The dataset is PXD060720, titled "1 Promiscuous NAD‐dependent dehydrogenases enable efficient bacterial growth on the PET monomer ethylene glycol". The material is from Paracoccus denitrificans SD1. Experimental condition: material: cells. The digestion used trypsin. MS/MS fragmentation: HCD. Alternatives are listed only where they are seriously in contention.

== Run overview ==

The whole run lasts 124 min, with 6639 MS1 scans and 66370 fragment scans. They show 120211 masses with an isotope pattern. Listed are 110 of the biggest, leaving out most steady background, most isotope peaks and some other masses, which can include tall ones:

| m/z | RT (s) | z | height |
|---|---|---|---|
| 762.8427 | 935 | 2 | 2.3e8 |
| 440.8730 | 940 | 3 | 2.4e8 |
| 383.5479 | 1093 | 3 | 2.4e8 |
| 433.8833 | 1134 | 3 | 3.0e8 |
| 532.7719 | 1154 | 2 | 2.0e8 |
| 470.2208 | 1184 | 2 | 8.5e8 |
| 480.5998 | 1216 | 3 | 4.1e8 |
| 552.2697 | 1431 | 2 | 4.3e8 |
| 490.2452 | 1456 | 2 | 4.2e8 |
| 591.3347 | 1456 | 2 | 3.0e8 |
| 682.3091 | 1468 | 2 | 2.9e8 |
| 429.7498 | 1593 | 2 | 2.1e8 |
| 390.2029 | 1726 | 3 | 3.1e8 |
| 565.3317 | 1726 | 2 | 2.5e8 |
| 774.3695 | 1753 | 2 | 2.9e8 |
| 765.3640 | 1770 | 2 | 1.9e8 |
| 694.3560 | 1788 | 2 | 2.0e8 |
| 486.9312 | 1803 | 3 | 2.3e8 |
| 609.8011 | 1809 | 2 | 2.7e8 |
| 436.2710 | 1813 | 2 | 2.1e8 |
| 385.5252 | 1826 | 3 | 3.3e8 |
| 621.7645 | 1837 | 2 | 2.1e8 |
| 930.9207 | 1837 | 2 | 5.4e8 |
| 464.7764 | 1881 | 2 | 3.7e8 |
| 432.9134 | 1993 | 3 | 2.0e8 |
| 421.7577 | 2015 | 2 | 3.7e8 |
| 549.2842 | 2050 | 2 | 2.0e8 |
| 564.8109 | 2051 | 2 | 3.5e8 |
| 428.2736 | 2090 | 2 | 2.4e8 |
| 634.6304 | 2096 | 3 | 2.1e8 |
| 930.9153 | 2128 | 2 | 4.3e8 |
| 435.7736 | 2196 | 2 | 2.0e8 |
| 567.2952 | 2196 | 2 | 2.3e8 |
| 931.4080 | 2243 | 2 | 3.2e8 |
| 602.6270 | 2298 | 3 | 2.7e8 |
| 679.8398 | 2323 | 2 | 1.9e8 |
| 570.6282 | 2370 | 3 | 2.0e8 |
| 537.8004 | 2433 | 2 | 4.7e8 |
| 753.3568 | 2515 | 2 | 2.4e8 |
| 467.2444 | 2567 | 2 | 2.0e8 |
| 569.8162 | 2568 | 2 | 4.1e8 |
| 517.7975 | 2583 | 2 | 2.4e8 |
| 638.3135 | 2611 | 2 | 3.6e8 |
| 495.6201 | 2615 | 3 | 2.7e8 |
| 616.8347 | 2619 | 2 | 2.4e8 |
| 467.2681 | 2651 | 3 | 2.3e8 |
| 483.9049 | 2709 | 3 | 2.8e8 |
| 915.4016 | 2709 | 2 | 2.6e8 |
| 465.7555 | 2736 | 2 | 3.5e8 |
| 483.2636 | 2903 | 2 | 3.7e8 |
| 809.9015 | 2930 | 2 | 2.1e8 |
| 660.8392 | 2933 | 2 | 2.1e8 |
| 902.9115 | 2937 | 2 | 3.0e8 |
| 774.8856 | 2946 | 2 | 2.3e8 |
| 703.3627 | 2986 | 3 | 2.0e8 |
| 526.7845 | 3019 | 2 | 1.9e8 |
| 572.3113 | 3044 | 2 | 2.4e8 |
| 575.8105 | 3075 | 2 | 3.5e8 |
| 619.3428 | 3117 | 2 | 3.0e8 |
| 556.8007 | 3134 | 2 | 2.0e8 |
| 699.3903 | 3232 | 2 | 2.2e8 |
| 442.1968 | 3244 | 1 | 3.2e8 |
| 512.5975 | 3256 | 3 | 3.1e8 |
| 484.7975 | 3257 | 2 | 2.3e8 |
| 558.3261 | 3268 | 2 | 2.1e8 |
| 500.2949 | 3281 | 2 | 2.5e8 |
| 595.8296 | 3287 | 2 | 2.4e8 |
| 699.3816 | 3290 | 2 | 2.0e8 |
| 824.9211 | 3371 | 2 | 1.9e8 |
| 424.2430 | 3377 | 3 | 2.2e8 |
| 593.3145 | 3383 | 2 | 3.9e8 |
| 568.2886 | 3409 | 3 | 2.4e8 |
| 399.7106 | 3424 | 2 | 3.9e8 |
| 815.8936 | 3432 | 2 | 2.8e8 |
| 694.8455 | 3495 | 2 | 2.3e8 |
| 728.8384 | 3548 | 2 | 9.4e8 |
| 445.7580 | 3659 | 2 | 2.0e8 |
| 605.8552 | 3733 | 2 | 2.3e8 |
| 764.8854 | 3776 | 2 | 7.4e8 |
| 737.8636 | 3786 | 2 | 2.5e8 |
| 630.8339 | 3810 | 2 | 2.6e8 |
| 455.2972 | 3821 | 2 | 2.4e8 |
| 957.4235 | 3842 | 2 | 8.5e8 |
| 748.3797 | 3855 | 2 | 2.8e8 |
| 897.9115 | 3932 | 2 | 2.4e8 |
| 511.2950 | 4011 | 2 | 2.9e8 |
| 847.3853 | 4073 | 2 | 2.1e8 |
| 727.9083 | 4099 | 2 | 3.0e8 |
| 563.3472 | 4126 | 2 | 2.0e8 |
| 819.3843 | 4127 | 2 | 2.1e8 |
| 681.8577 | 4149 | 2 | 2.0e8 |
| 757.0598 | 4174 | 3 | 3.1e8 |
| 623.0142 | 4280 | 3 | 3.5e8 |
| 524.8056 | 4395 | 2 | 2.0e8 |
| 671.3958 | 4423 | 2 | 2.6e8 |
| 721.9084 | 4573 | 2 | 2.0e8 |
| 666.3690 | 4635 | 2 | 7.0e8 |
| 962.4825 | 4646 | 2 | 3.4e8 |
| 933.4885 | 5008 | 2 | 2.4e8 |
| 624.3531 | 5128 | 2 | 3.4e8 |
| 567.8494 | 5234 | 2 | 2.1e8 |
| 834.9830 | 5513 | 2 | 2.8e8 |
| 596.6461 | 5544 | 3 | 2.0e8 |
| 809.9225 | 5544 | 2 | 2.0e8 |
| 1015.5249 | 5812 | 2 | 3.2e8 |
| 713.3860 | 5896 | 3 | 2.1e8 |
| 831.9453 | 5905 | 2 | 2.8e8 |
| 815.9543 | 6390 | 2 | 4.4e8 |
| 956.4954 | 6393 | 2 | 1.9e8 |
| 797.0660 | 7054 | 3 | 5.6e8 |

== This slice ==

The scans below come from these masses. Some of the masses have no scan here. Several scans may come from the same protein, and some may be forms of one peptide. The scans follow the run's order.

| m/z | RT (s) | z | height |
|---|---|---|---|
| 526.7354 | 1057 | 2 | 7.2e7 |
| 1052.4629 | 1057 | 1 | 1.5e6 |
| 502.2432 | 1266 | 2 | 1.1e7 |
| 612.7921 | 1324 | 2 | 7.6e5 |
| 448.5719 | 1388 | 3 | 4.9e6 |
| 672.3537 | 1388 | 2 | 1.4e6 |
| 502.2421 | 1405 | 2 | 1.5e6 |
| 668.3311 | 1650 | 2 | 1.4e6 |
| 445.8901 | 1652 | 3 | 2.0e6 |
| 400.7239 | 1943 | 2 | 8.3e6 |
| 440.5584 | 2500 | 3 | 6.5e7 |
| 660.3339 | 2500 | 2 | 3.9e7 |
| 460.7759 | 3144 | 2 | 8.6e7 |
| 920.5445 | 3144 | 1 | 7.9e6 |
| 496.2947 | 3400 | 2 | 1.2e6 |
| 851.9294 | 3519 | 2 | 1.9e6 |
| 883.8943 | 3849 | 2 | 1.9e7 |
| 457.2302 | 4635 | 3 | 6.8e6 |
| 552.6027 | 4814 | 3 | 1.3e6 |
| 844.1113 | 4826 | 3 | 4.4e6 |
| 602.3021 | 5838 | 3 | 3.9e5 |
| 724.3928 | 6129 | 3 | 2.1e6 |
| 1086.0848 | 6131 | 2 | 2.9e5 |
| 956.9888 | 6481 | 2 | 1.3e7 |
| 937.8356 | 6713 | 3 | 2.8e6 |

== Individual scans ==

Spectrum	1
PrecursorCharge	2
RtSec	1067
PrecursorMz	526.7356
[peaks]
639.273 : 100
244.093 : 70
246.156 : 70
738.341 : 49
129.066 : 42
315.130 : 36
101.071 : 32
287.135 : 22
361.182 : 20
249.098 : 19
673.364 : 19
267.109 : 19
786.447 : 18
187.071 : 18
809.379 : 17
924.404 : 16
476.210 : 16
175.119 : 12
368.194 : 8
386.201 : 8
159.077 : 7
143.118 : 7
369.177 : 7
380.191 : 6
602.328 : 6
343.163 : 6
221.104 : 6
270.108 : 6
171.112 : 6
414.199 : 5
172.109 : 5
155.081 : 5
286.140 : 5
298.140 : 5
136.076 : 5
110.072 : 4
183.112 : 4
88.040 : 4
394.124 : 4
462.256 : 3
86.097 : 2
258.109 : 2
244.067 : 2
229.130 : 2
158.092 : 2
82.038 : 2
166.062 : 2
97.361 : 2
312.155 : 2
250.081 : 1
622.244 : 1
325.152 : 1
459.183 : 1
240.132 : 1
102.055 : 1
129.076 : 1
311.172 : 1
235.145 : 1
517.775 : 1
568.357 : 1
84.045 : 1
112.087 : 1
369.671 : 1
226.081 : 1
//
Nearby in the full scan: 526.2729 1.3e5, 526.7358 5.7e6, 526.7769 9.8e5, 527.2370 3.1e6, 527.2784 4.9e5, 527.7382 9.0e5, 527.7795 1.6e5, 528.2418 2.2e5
Candidate sequences: {"GADAVYDDAR": "99%"}
Peak assignments: immonium D 88.040 | a2 101.071 | immonium R-NH3 112.087 | b2 129.066 | immonium Y 136.076 | int AV-CO 143.118 | y1-NH3 158.092 | int AD-CO 159.077 | int AV 171.112 | y1 175.119 | int AD 187.071 | b3-H2O 226.081 | y2-NH3 229.130 | b3 244.093 | y2 246.156 | int ADA 258.109 | int DAV 286.140 | a4 287.135 | b4 315.130 | y3 361.182 | y6 2+ 369.671 | a5 386.201 | int YDD 394.124 | b5 414.199 | y4-NH3 459.183 | y4 476.210 | y5-NH3 622.244 | y5 639.273 | y6 738.341 | y7 809.379 | y8 924.404

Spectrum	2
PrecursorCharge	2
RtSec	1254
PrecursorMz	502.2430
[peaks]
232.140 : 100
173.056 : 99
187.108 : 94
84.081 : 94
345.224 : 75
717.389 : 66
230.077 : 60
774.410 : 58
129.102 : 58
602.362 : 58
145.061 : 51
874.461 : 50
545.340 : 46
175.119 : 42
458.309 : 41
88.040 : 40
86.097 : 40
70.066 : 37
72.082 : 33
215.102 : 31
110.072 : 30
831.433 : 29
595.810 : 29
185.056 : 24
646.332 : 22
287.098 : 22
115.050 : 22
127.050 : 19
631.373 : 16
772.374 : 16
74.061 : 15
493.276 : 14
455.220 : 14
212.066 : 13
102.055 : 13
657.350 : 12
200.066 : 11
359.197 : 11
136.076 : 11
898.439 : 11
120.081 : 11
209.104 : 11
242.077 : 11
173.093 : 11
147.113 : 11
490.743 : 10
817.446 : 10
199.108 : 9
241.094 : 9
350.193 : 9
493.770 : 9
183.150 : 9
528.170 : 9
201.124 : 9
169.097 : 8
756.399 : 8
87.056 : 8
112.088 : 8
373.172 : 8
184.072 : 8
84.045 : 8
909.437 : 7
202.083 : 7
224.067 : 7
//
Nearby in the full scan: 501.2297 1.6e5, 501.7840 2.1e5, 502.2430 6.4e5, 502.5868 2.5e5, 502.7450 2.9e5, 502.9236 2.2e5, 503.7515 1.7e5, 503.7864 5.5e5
Candidate sequences: {"DGGGN(+0.98)GSIIGR": "99%"}
Peak assignments: immonium L/I 86.097 | int GG-CO 87.056 | a1 88.040 | immonium R-NH3 112.088 | int GG 115.050 | a2 145.061 | b2 173.056 | y1 175.119 | int SI 201.124 | a3 202.083 | b3-H2O 212.066 | b3 230.077 | y2 232.140 | b4 287.098 | y3 345.224 | y7-H2O 2+ 350.193 | y7 2+ 359.197 | int N(+0.98)GSI 373.172 | y4 458.309 | b7-H2O 528.170 | y5 545.340 | y6 602.362 | y7 717.389 | y8-H2O 756.399 | y8 774.410 | y9 831.433

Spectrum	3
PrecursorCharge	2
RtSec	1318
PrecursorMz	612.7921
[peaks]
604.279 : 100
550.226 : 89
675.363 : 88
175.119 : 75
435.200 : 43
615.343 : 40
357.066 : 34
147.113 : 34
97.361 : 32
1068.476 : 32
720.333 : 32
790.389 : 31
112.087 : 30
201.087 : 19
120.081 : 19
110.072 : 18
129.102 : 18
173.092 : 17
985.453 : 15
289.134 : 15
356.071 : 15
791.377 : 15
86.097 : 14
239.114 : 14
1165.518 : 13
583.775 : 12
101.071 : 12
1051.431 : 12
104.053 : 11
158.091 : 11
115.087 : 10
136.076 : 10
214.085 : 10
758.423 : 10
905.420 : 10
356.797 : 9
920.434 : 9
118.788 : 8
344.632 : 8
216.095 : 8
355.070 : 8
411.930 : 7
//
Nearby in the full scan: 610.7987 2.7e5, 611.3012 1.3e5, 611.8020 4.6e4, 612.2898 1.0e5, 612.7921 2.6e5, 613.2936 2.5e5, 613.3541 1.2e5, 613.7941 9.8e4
Candidate sequences: {"RYDDAVAQMR": "99%"}
Peak assignments: immonium Q 101.071 | immonium M 104.053 | immonium R-NH3 112.087 | immonium Y 136.076 | y1-NH3 158.091 | y1 175.119 | y2-NH3 289.134 | b3 435.200 | b4 550.226 | precursor-NH3 2+ 604.279 | y6 675.363 | b6 720.333 | y7 790.389 | b7 791.377 | y8 905.420 | y9 1068.476

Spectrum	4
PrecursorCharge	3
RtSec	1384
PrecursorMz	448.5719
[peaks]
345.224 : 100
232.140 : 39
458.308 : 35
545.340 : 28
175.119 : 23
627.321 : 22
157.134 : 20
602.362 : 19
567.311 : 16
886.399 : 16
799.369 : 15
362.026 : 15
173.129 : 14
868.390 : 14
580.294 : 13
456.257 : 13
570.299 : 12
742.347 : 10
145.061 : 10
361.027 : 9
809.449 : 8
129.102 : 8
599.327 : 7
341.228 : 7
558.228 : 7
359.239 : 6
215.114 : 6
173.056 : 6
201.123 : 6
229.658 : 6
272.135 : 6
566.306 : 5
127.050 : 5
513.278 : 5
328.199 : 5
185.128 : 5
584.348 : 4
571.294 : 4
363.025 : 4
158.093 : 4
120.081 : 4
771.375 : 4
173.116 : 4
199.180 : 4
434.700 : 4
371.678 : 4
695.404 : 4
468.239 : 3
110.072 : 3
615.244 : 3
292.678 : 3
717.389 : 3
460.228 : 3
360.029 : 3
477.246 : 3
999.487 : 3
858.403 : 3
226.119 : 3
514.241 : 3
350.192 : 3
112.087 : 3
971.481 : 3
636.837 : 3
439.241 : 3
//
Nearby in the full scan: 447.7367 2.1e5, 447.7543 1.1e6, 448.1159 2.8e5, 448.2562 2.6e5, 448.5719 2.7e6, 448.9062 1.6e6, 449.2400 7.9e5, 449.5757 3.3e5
Compared with scan 2, this peptide measures about 340.22 Da heavier. Shared peaks include that scan's y1, y2, y3, y4, y5, y6 and y7. Moved by the same mass: that scan's b2 to 513.278 (b5 here), b3 to 570.299 (b6 here), b4 to 627.321 (b7 here).
Candidate sequences: {"AIRDGGGN(+0.98)GSIIGR": "99%"}
Peak assignments: immonium R-NH3 112.087 | int GS-H2O 127.050 | int GS 145.061 | a2 157.134 | y1-NH3 158.093 | int DG 173.056 | y3 2+ 173.116 | int SI-CO 173.129 | y1 175.119 | b2 185.128 | int SI 201.123 | y2-NH3 215.114 | y4 2+ 229.658 | y2 232.140 | int RD 272.135 | y6-H2O 2+ 292.678 | y3-NH3 328.199 | b3 341.228 | y3 345.224 | y7-H2O 2+ 350.192 | b8 2+ 371.678 | b10-H2O 2+ 434.700 | b4 456.257 | y4 458.308 | b5 513.278 | y5 545.340 | b6 570.299 | y12-H2O 2+ 571.294 | y12 2+ 580.294 | y6-H2O 584.348 | a7 599.327 | y6 602.362 | b7 627.321 | y13 2+ 636.837 | y7 717.389 | b8 742.347 | a9 771.375 | b9 799.369 | a10 858.403 | b10-H2O 868.390 | b10 886.399 | b11 999.487

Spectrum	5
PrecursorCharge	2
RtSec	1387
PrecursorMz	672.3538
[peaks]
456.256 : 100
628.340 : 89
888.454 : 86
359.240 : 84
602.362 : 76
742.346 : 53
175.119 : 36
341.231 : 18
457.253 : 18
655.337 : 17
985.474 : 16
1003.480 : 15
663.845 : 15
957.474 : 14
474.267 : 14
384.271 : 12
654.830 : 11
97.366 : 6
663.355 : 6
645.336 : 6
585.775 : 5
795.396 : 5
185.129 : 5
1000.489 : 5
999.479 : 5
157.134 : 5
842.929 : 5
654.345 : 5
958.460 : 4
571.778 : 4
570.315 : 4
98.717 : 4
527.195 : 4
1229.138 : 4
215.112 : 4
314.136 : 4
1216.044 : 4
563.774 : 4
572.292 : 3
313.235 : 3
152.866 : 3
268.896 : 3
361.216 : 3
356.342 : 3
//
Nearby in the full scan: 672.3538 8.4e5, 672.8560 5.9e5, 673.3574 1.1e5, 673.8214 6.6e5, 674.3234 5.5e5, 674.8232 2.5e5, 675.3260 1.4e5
Same neutral mass as scan 4, at another charge and at about the same time. Recurring here: scan 4's b2, b3, b4, b8, b11, y1 and y6.
Candidate sequences: {"AIRDGGGN(+0.98)GSIIGR": "85%"}
Peak assignments: a2 157.134 | y1 175.119 | b2 185.129 | y2-NH3 215.112 | a3 313.235 | b3 341.231 | b4 456.256 | y12-NH3 2+ 571.778 | y6 602.362 | precursor-H2O 2+ 663.355 | precursor-NH3 2+ 663.845 | b8 742.346 | y10 888.454 | y11-H2O 985.474 | b11 999.479 | b11 isotope 1000.489 | y11 1003.480

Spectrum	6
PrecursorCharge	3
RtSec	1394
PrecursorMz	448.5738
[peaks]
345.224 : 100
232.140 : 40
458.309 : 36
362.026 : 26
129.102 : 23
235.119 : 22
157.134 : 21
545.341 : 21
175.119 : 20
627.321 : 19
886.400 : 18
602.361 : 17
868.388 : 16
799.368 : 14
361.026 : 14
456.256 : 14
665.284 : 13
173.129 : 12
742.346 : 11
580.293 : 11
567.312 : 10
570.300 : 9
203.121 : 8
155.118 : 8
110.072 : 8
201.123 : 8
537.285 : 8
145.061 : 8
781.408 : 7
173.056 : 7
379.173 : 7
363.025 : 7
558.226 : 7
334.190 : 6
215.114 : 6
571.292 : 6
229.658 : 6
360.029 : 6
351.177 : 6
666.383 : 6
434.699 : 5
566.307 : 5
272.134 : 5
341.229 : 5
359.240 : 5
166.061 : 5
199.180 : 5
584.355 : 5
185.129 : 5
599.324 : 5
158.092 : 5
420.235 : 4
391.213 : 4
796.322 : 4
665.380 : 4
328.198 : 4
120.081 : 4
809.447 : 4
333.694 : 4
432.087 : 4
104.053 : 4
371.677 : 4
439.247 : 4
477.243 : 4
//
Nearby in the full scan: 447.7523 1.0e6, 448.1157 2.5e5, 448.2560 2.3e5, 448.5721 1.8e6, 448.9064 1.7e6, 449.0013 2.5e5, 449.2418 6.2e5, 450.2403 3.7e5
Same precursor as scan 4 and at about the same time. Shared peaks include that scan's y1, y2, y3, y4, y4 2+, y5, y6 and y12 2+.
Candidate sequences: {"AIRDGGGN(+0.98)GSIIGR": "99%"}
Peak assignments: int GS 145.061 | a2 157.134 | y1-NH3 158.092 | int DG 173.056 | int SI-CO 173.129 | y1 175.119 | b2 185.129 | int SI 201.123 | y2-NH3 215.114 | y4 2+ 229.658 | y2 232.140 | int RD 272.134 | y3-NH3 328.198 | b3 341.229 | y3 345.224 | b8 2+ 371.677 | b10-H2O 2+ 434.699 | b4 456.256 | y4 458.309 | y5 545.341 | b6 570.300 | y12-H2O 2+ 571.292 | y12 2+ 580.293 | y6-H2O 584.355 | a7 599.324 | y6 602.361 | b7 627.321 | b8 742.346 | b9 799.368 | b10-H2O 868.388 | b10 886.400

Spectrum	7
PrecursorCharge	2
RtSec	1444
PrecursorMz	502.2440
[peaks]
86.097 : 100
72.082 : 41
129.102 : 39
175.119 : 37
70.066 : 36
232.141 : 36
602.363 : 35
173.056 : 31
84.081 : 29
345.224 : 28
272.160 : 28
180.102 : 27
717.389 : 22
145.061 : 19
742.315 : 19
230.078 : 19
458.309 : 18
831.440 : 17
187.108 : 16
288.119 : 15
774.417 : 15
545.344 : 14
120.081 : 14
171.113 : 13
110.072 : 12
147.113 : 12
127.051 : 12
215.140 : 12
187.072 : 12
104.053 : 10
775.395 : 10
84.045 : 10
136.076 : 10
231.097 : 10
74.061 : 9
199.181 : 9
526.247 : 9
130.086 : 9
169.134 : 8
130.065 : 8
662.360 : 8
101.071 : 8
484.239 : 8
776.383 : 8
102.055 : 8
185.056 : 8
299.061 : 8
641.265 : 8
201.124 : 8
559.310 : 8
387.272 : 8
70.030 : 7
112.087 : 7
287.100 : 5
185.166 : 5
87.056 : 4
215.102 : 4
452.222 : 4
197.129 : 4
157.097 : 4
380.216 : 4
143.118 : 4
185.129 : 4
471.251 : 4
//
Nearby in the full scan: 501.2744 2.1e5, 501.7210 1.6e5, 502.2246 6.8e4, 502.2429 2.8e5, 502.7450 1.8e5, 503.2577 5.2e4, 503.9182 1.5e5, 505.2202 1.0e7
Same precursor as scan 2, but 3 min later. The peaks in common include that scan's y2, y3, y4, y5, y6, y7, y8 and y9.
Candidate sequences: {"DGGGN(+0.98)GSIIGR": "99%"}
Peak assignments: immonium L/I 86.097 | immonium R-NH3 112.087 | int IG-CO 143.118 | a2 145.061 | int IG 171.113 | b2 173.056 | y1 175.119 | int SI 201.124 | b3 230.078 | y2 232.141 | b4 287.100 | y3 345.224 | y4 458.309 | y5 545.344 | y6 602.363 | y7 717.389 | y8 774.417 | y9 831.440

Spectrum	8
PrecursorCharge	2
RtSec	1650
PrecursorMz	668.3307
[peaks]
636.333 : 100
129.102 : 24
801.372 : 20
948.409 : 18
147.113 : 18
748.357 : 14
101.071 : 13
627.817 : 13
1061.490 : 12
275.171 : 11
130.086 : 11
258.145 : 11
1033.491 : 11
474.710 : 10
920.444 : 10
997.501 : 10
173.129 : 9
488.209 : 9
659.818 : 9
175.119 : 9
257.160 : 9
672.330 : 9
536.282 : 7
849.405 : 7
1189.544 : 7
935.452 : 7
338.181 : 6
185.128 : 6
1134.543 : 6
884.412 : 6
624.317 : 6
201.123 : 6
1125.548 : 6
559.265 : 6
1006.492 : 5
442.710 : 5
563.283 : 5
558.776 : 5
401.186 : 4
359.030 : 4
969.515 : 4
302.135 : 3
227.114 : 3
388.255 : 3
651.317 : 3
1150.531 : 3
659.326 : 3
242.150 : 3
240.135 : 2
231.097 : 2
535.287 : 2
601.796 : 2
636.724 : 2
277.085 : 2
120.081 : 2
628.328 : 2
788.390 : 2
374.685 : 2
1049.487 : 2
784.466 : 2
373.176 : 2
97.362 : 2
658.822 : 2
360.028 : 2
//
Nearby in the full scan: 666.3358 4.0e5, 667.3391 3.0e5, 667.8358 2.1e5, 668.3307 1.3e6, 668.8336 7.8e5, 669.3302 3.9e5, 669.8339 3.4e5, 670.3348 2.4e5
Candidate sequences: {"SREDALEM(+15.99)LQK": "99%"}
Peak assignments: immonium Q 101.071 | y1-H2O 129.102 | y1-NH3 130.086 | y1 147.113 | b2-NH3 227.114 | y2-H2O 257.160 | y2-NH3 258.145 | y2 275.171 | y3 388.255 | b7 2+ 401.186 | b8 2+ 474.710 | b4 488.209 | y4 535.287 | precursor-CH4SO 2+ 636.333 | precursor-H2O 2+ 659.326 | precursor-NH3 2+ 659.818 | b6 672.330 | b7 801.372 | b8-CH4SO 884.412 | b8 948.409 | a9 1033.491 | b9 1061.490 | b10-CH4SO 1125.548 | b10 1189.544
Probable second peptide in the scan: LATEATPDTPYR (2+, m/z 667.83): y1 175.119 | b2 185.128 | y2 338.181 | y4 536.282 | y6 748.357 | y7 849.405 | y8 920.444 | y9 1049.487 | y10 1150.531

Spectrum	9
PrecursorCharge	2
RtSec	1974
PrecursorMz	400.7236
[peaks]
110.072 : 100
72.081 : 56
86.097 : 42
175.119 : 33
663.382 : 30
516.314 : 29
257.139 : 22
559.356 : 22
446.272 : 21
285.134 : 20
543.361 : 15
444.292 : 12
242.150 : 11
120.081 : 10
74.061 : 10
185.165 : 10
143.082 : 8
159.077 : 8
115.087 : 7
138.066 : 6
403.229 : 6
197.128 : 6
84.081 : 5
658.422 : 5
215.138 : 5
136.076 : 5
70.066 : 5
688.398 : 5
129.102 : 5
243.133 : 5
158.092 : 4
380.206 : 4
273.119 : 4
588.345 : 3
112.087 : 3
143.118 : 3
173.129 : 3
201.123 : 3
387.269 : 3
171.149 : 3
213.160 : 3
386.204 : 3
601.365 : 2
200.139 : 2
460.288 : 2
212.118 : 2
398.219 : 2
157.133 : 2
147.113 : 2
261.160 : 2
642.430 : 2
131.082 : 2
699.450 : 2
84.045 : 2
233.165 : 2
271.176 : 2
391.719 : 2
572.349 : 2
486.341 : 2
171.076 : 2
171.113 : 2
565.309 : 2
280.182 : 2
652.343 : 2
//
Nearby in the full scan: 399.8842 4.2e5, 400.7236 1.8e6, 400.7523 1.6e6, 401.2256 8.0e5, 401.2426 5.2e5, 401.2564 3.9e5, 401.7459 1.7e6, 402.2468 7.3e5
Candidate sequences: unassigned
Part of the spectrum fits: TGVVGVIR (2+, m/z 400.75): b2 159.077 | y1 175.119 | y3 387.269 | y4 444.292 | y5 543.361 | y6 642.430 | y7 699.450

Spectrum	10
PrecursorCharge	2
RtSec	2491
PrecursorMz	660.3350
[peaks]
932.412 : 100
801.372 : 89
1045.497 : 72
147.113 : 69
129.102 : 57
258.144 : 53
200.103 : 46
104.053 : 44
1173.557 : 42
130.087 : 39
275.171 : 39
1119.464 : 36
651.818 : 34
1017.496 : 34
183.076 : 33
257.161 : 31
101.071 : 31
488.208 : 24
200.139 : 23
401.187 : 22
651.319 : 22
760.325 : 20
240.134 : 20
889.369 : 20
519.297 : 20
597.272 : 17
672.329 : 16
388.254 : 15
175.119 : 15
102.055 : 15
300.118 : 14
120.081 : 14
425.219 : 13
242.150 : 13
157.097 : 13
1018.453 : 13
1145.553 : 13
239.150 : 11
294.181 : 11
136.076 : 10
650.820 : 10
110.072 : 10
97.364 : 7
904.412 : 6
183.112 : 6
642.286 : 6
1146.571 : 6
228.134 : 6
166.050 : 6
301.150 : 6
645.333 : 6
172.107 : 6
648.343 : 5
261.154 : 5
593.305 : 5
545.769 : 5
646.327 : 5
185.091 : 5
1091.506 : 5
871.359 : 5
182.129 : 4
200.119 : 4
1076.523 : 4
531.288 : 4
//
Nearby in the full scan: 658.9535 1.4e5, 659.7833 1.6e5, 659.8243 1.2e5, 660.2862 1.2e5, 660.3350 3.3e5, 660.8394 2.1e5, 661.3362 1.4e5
Against scan 8, this peptide measures about 15.99 Da lighter. Shared peaks include scan 8's b4, b6, b7, b7 2+, y1, y2 and y3. Moved by the same mass: scan 8's b8 to 932.412, b9 to 1045.497, b10 to 1173.557, y4 to 519.297.
Candidate sequences: {"SREDALEMLQK": "99%"}
Peak assignments: immonium Q 101.071 | immonium E 102.055 | immonium M 104.053 | y1-H2O 129.102 | y1-NH3 130.087 | y1 147.113 | int LQ 242.150 | y2-H2O 257.161 | y2-NH3 258.144 | y2 275.171 | y3 388.254 | b7 2+ 401.187 | b4 488.208 | y4 519.297 | y5 648.343 | precursor-NH3 2+ 651.818 | b6 672.329 | b7 801.372 | a8 904.412 | b8 932.412 | a9 1017.496 | b9 1045.497 | y9 1076.523 | a10 1145.553 | b10 1173.557

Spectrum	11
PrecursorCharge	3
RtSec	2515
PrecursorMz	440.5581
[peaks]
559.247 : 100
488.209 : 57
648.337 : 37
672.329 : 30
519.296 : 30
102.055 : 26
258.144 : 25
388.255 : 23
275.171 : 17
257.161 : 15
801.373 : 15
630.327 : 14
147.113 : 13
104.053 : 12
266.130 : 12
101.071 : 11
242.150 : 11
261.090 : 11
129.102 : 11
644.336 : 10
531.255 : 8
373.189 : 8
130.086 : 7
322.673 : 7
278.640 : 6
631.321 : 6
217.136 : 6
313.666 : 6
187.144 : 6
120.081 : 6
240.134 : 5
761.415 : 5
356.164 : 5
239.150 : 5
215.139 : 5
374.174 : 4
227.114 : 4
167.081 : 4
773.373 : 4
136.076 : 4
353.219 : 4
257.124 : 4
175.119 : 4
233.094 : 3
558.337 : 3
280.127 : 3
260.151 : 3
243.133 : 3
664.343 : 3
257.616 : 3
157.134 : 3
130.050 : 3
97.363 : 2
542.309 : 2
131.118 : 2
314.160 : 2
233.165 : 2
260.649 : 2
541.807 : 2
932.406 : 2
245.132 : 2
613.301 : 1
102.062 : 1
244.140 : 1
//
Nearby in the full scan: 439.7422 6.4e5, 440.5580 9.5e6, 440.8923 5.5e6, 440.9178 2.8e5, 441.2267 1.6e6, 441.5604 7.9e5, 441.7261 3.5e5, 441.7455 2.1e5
Same neutral mass as scan 10, in a different charge state and at about the same time. Recurring here: scan 10's b6, b7, b8, y1, y2, y3, y4 and y5.
Candidate sequences: {"SREDALEMLQK": "99%"}
Peak assignments: immonium Q 101.071 | immonium E 102.055 | immonium M 104.053 | y1-H2O 129.102 | y1-NH3 130.086 | y1 147.113 | int LE-CO 215.139 | int ML-CO 217.136 | b2-NH3 227.114 | int EM-CO 233.094 | int LQ 242.150 | int LE 243.133 | b2 244.140 | int ML 245.132 | y2-H2O 257.161 | y2-NH3 258.144 | y4 2+ 260.151 | int EM 261.090 | y2 275.171 | b5 2+ 280.127 | int LEM-H2O 356.164 | int MLQ 373.189 | int LEM 374.174 | y3 388.255 | b4 488.209 | y4 519.296 | a5 531.255 | b5 559.247 | y5-H2O 630.327 | a6 644.336 | y5 648.337 | b6 672.329 | y6 761.415 | a7 773.373 | b7 801.373 | b8 932.406

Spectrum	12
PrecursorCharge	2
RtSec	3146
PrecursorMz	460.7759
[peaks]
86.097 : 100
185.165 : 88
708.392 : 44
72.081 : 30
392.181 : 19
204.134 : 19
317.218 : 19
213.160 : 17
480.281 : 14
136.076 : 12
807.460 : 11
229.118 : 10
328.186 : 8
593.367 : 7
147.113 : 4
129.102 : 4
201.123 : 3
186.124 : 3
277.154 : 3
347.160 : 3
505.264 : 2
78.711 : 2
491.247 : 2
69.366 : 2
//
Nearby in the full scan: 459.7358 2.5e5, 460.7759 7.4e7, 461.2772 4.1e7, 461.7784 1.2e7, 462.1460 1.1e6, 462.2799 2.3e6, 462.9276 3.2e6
Candidate sequences: {"LVDIYLGK": "99%"}
Peak assignments: immonium V 72.081 | immonium L/I 86.097 | y1-H2O 129.102 | immonium Y 136.076 | y1 147.113 | a2 185.165 | y2-H2O 186.124 | int DI-CO 201.123 | y2 204.134 | b2 213.160 | int DI 229.118 | int IY 277.154 | y3 317.218 | b3 328.186 | int DIY 392.181 | y4 480.281 | int VDIY 491.247 | int DIYL 505.264 | y5 593.367 | y6 708.392 | y7 807.460

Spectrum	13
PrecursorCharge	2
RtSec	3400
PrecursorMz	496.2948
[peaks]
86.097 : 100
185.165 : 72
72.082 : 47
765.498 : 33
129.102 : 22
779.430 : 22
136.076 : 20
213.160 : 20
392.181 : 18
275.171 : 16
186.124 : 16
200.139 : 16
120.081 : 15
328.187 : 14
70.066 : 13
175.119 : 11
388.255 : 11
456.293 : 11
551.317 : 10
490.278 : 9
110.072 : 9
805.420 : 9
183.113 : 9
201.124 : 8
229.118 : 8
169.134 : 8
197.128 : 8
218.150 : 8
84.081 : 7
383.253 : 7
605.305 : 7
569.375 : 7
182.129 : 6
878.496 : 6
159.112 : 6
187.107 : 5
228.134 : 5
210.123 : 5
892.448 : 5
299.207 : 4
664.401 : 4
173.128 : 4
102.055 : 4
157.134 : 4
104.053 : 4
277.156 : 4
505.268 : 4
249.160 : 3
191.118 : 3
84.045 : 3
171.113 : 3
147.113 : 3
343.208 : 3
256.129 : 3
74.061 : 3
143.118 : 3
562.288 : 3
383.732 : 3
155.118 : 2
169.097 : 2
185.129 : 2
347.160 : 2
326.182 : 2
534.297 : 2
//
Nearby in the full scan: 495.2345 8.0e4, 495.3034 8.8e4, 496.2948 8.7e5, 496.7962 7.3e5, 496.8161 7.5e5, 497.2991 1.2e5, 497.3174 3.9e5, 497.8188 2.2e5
Relative to scan 12, the neutral mass is about 71.04 Da heavier. The peaks in common include that scan's b2 and b3. Shifted by that mass: that scan's y1 to 218.150 (y2 here), y2 to 275.171 (y3 here), y3 to 388.255 (y4 here), y4 to 551.317 (y5 here), y5 to 664.401 (y6 here).
Candidate sequences: {"LVDIYLGKA": "99%"}
Peak assignments: immonium V 72.082 | immonium K-NH3 84.081 | immonium L/I 86.097 | immonium Y 136.076 | int LG-CO 143.118 | int LG 171.113 | a2 185.165 | int GK 186.124 | y2-H2O 200.139 | y2-NH3 201.124 | b2 213.160 | y2 218.150 | int DI 229.118 | int IY-CO 249.160 | y3 275.171 | int IY 277.156 | int LGK 299.207 | b3 328.187 | y4 388.255 | int DIY 392.181 | int DIYL 505.268 | y5-NH3 534.297 | y5 551.317 | y6 664.401 | y7 779.430 | y8 878.496

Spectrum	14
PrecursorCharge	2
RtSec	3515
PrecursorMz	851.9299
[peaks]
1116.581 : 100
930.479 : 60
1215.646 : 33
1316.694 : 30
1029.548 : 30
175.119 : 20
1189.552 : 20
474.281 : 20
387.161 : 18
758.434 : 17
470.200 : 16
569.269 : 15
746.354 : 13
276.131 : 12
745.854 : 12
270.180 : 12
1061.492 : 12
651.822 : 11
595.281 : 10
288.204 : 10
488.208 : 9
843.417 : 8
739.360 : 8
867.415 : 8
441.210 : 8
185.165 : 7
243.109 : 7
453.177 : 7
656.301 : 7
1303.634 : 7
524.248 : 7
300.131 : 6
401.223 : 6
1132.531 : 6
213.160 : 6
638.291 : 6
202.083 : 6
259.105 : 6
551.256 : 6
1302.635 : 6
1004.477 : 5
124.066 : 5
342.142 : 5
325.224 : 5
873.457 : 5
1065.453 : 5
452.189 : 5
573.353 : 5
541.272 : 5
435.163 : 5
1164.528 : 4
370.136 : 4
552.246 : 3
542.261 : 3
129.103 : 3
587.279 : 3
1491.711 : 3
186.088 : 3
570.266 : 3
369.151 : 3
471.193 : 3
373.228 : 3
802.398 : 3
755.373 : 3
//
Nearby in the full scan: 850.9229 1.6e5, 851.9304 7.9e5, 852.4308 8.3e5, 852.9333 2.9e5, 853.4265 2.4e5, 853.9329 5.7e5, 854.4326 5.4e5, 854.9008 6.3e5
Candidate sequences: {"SGGGQTVSVGDNAVWLR": "99%"}
Peak assignments: y1 175.119 | int GQ 186.088 | b3 202.083 | int GGQ 243.109 | b4 259.105 | y2 288.204 | int GGGQ 300.131 | b5-H2O 369.151 | b5-NH3 370.136 | b5 387.161 | b6-H2O 470.200 | y3 474.281 | b6 488.208 | b7-H2O 569.269 | y4 573.353 | b7 587.279 | b8-H2O 656.301 | b9-H2O 755.373 | y6 758.434 | precursor-NH3 2+ 843.417 | y7 873.457 | y8 930.479 | y9 1029.548 | y10 1116.581 | y11 1215.646 | y12 1316.694

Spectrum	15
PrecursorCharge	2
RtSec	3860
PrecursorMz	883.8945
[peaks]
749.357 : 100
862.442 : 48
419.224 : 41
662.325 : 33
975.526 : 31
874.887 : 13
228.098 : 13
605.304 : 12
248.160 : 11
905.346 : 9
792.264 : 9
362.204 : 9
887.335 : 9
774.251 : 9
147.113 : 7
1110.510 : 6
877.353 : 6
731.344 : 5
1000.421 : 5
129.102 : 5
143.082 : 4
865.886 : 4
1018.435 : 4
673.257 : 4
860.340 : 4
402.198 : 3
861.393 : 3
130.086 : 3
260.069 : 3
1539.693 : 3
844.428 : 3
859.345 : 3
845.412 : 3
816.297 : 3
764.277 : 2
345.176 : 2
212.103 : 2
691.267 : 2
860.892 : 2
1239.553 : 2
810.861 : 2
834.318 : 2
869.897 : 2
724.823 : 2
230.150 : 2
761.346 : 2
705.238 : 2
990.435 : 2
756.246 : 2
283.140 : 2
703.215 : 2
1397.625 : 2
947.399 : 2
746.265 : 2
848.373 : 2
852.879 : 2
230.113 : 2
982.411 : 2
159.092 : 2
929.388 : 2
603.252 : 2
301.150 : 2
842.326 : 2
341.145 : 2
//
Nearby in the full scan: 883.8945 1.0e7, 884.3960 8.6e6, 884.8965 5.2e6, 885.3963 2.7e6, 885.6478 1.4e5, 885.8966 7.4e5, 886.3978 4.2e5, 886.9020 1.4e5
Candidate sequences: none found

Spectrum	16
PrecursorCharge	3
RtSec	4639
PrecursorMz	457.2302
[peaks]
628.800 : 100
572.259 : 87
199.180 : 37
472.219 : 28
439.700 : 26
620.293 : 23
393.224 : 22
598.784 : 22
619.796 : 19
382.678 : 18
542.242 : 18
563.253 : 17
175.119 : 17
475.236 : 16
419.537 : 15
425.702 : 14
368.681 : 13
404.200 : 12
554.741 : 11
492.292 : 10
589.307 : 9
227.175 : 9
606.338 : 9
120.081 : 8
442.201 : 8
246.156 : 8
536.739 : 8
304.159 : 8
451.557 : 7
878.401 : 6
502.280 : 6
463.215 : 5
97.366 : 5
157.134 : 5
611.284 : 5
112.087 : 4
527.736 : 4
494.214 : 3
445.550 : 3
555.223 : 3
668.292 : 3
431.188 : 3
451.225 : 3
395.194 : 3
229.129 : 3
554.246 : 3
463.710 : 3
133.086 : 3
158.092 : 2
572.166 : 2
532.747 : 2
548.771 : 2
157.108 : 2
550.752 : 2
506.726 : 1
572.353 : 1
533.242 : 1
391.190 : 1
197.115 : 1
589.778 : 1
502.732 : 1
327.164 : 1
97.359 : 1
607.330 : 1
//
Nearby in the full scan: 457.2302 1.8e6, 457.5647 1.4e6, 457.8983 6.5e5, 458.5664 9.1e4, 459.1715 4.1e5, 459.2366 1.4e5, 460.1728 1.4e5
Candidate sequences: unknown

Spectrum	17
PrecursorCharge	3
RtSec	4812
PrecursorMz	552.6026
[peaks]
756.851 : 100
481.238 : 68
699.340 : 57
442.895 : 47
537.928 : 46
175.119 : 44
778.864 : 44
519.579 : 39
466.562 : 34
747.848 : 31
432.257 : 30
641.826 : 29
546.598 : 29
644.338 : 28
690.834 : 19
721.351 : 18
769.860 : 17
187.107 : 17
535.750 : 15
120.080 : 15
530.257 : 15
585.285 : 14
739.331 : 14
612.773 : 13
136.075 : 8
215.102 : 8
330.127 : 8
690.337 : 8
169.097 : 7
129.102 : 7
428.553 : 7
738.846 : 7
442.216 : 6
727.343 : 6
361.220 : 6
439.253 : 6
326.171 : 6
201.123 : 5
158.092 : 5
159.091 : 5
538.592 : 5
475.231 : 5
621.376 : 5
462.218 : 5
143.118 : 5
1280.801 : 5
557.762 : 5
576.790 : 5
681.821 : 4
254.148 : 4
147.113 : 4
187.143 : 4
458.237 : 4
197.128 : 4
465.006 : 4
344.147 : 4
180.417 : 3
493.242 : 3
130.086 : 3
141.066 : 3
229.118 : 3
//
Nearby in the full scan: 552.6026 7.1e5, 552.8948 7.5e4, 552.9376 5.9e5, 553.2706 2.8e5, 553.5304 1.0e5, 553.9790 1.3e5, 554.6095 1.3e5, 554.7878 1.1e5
Candidate sequences: {"VDDLDLTRMMYAGR": "45%"}
Peak assignments: immonium Y 136.075 | y1-NH3 158.092 | y1 175.119 | a2 187.107 | b2 215.102 | b3 330.127 | int DDL 344.147 | y11 3+ 442.895 | y12 3+ 481.238 | y8 2+ 493.242 | y13 3+ 519.579 | b9 2+ 530.257 | precursor-H2O 3+ 546.598 | y12 2+ 721.351 | y13-H2O 2+ 769.860 | y13 2+ 778.864

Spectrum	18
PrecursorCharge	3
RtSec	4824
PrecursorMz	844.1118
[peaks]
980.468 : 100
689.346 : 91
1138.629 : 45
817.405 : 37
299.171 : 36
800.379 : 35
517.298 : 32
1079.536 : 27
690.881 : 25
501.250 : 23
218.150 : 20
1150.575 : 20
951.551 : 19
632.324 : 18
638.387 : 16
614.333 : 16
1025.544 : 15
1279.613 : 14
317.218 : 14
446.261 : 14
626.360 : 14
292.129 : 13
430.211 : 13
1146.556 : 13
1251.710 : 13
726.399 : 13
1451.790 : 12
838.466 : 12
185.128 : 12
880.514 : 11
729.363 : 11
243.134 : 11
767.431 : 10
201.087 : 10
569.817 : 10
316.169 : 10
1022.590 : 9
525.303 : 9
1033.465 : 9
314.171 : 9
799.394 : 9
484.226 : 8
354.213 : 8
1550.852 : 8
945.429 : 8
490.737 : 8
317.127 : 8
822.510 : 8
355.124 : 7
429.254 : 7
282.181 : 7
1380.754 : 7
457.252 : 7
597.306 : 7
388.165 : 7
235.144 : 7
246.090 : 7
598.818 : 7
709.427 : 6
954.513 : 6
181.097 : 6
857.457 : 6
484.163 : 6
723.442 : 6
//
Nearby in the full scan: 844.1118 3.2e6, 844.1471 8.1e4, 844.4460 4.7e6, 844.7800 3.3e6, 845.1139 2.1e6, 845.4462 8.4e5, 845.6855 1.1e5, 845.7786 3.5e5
Candidate sequences: unidentified
Part of the spectrum fits: IMALIINGEFEPGQR (2+, m/z 844.44): b3 316.169 | b4 429.254 | y4 457.252 | y9 1033.465 | y10 1146.556

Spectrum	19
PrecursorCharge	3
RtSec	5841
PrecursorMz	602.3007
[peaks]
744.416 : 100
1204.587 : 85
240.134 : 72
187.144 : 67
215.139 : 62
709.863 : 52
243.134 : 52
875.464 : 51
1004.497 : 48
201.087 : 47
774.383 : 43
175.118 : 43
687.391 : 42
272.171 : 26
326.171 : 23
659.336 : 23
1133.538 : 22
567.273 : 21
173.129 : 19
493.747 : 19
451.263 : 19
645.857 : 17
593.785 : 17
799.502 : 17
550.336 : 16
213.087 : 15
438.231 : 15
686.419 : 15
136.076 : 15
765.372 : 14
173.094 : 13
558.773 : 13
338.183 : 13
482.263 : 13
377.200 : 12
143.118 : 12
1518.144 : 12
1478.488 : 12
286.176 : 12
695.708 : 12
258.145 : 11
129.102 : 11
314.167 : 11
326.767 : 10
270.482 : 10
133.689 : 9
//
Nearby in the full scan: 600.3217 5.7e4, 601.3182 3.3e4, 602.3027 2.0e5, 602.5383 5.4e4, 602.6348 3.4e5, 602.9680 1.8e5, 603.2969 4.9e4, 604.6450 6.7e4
Candidate sequences: {"GSLETIAEEMGHVLYR": "99%"}
Peak assignments: immonium Y 136.076 | int AE-CO 173.094 | y1 175.118 | int TI-CO 187.144 | int AE 201.087 | int TI 215.139 | b3-H2O 240.134 | int LE 243.134 | b3 258.145 | int TIA 286.176 | y2 338.183 | y7 2+ 438.231 | y3 451.263 | y8-H2O 2+ 493.747 | y4 550.336 | y9 2+ 567.273 | y10-H2O 2+ 593.785 | y11 2+ 659.336 | y5 687.391 | y12 2+ 709.863 | y6 744.416 | y13-H2O 2+ 765.372 | y13 2+ 774.383 | y7 875.464 | y8 1004.497 | y9 1133.538 | y10 1204.587

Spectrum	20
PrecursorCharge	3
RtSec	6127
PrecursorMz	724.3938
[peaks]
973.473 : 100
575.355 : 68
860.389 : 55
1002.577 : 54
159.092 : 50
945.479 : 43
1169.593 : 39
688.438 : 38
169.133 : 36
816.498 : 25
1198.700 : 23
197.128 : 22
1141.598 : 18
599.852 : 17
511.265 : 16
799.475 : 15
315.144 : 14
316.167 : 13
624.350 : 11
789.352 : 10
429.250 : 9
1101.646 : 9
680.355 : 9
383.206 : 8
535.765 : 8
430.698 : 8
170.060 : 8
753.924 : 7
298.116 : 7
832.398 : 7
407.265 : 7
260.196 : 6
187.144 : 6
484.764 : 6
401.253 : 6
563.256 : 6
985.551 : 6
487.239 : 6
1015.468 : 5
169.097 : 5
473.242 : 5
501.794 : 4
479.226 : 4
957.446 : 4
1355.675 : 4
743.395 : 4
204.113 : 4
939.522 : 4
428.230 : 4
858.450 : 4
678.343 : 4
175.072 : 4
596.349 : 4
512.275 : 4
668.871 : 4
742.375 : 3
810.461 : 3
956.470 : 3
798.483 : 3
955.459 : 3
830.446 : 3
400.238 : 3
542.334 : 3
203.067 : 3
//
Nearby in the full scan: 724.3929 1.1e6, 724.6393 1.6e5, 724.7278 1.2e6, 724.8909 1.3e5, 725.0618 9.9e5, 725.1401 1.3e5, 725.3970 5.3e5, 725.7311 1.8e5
Candidate sequences: {"DSFGRPEAIPVWQLPAFIK": "99%"}
Peak assignments: immonium W 159.092 | int PA 169.097 | int PV-CO 169.133 | a2 175.072 | int PV 197.128 | b2 203.067 | y2 260.196 | int WQ 315.144 | int PAF 316.167 | int RPE 383.206 | y7-NH3 2+ 400.238 | y3 407.265 | int WQL 428.230 | int LPAF 429.250 | b8 2+ 430.698 | b9 2+ 487.239 | y8 2+ 501.794 | int PVWQ 511.265 | b10 2+ 535.765 | b5 563.256 | y5 575.355 | y10 2+ 599.852 | int PVWQL 624.350 | b12 2+ 678.343 | y6 688.438 | b13 2+ 742.375 | b7 789.352 | y7-NH3 799.475 | y7 816.498 | a8 832.398 | b8 860.389 | a9 945.479 | b9-H2O 955.459 | b9-H2O isotope 956.470 | b9 973.473 | y8-NH3 985.551 | y8 1002.577 | y9 1101.646 | a11 1141.598 | b11 1169.593 | y10 1198.700 | b12 1355.675

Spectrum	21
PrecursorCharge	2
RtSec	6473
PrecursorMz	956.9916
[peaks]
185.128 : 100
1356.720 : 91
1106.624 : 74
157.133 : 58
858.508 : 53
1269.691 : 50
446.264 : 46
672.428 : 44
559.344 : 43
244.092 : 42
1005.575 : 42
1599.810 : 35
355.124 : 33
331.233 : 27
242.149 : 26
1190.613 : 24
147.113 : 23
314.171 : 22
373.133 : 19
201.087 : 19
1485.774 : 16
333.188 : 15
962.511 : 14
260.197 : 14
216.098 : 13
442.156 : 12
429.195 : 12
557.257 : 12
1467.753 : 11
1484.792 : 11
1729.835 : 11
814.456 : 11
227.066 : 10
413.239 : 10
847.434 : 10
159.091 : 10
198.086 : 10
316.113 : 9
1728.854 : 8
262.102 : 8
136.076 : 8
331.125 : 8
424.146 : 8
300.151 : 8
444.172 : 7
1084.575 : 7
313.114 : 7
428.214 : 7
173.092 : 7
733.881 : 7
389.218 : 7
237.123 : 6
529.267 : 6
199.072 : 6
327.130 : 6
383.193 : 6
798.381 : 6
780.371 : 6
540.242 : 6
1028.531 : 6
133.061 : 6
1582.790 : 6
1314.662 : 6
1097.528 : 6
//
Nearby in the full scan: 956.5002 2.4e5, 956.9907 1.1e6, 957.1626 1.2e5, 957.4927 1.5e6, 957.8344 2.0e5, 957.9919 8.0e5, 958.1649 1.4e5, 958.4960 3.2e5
Candidate sequences: no reliable match
Part of the spectrum fits: LAENQSYTFWLLDAIK (2+, m/z 956.50): y1 147.113 | b2 185.128 | y2 260.197 | b3 314.171 | y3 331.233 | b4 428.214 | y4 446.264 | y5 559.344 | y6 672.428 | y7 858.508 | y8 1005.575 | y9 1106.624 | y10 1269.691 | y11 1356.720

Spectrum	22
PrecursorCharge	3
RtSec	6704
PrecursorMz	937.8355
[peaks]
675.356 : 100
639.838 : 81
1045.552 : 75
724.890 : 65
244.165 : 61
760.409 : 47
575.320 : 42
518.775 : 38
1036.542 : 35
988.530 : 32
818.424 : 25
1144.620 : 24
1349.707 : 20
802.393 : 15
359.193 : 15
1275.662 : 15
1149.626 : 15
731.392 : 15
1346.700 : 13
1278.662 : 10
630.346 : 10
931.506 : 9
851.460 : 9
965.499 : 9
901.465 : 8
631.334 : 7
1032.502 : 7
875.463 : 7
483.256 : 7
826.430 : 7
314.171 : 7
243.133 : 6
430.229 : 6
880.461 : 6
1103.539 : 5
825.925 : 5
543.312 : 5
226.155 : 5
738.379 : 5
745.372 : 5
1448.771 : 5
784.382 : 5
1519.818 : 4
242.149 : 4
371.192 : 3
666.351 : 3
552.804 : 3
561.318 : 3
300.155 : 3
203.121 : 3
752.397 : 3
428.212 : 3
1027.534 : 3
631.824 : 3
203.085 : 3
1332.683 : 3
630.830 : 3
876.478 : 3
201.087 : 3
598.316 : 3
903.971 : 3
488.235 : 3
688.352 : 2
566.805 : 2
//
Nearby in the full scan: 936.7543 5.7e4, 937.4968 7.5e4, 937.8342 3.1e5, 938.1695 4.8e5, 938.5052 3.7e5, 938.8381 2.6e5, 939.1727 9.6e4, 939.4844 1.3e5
Candidate sequences: no peptide assigned

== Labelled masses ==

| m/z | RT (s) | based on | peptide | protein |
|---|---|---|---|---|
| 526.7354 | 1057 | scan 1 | GADAVYDDAR | fructose-bisphosphate aldolase (A1B3C0) |
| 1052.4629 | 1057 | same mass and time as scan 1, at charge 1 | GADAVYDDAR | fructose-bisphosphate aldolase (A1B3C0) |
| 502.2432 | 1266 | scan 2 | DGGGN(+0.98)GSIIGR | fructose-bisphosphate aldolase (A1B3C0) |
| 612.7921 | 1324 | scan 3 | RYDDAVAQMR | Permease YjgP/YjgQ family protein (A1B0G8) |
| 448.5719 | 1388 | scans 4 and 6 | AIRDGGGN(+0.98)GSIIGR | fructose-bisphosphate aldolase (A1B3C0) |
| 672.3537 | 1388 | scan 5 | AIRDGGGN(+0.98)GSIIGR | fructose-bisphosphate aldolase (A1B3C0) |
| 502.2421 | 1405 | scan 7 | DGGGN(+0.98)GSIIGR | fructose-bisphosphate aldolase (A1B3C0) |
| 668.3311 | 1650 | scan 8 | SREDALEM(+15.99)LQK | fructose-bisphosphate aldolase (A1B3C0) |
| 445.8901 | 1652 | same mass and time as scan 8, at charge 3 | SREDALEM(+15.99)LQK | fructose-bisphosphate aldolase (A1B3C0) |
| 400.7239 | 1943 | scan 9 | unlabelled | - |
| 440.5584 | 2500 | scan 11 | SREDALEMLQK | fructose-bisphosphate aldolase (A1B3C0) |
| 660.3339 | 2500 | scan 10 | SREDALEMLQK | fructose-bisphosphate aldolase (A1B3C0) |
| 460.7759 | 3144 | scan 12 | LVDIYLGK | fructose-bisphosphate aldolase (A1B3C0) |
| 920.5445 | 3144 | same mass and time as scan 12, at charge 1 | LVDIYLGK | fructose-bisphosphate aldolase (A1B3C0) |
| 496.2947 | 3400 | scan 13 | LVDIYLGKA | fructose-bisphosphate aldolase (A1B3C0) |
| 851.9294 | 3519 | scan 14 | SGGGQTVSVGDNAVWLR | Permease YjgP/YjgQ family protein (A1B0G8) |
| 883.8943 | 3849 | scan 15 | unlabelled | - |
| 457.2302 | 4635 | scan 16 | unlabelled | - |
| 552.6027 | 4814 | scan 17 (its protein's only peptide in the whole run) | VDDLDLTRMMYAGR (only a guess) | Uncharacterized protein (A1B8I0), if the peptide is right (rests on one peptide) |
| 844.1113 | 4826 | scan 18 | unlabelled | - |
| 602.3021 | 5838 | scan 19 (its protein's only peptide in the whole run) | GSLETIAEEMGHVLYR | 5-oxoprolinase (ATP-hydrolyzing) (A1BA72) (rests on one peptide) |
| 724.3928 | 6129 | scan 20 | DSFGRPEAIPVWQLPAFIK | Permease YjgP/YjgQ family protein (A1B0G8) |
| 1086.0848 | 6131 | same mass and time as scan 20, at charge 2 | DSFGRPEAIPVWQLPAFIK | Permease YjgP/YjgQ family protein (A1B0G8) |
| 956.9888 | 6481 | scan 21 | unlabelled | - |
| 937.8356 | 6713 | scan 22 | unlabelled | - |

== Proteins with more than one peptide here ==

- Scans 1, 2, 4, 5, 6, 7, 8, 10, 11, 12 and 13: 6 peptides of fructose-bisphosphate aldolase (Pden_1920, A1B3C0). These scans cover residues 261-284 and 290-309 of its 309 residues.
- Scans 3, 14 and 20: 3 peptides of Permease YjgP/YjgQ family protein (Pden_0901, A1B0G8). These scans cover residues 127-153 and 252-270 of its 373 residues.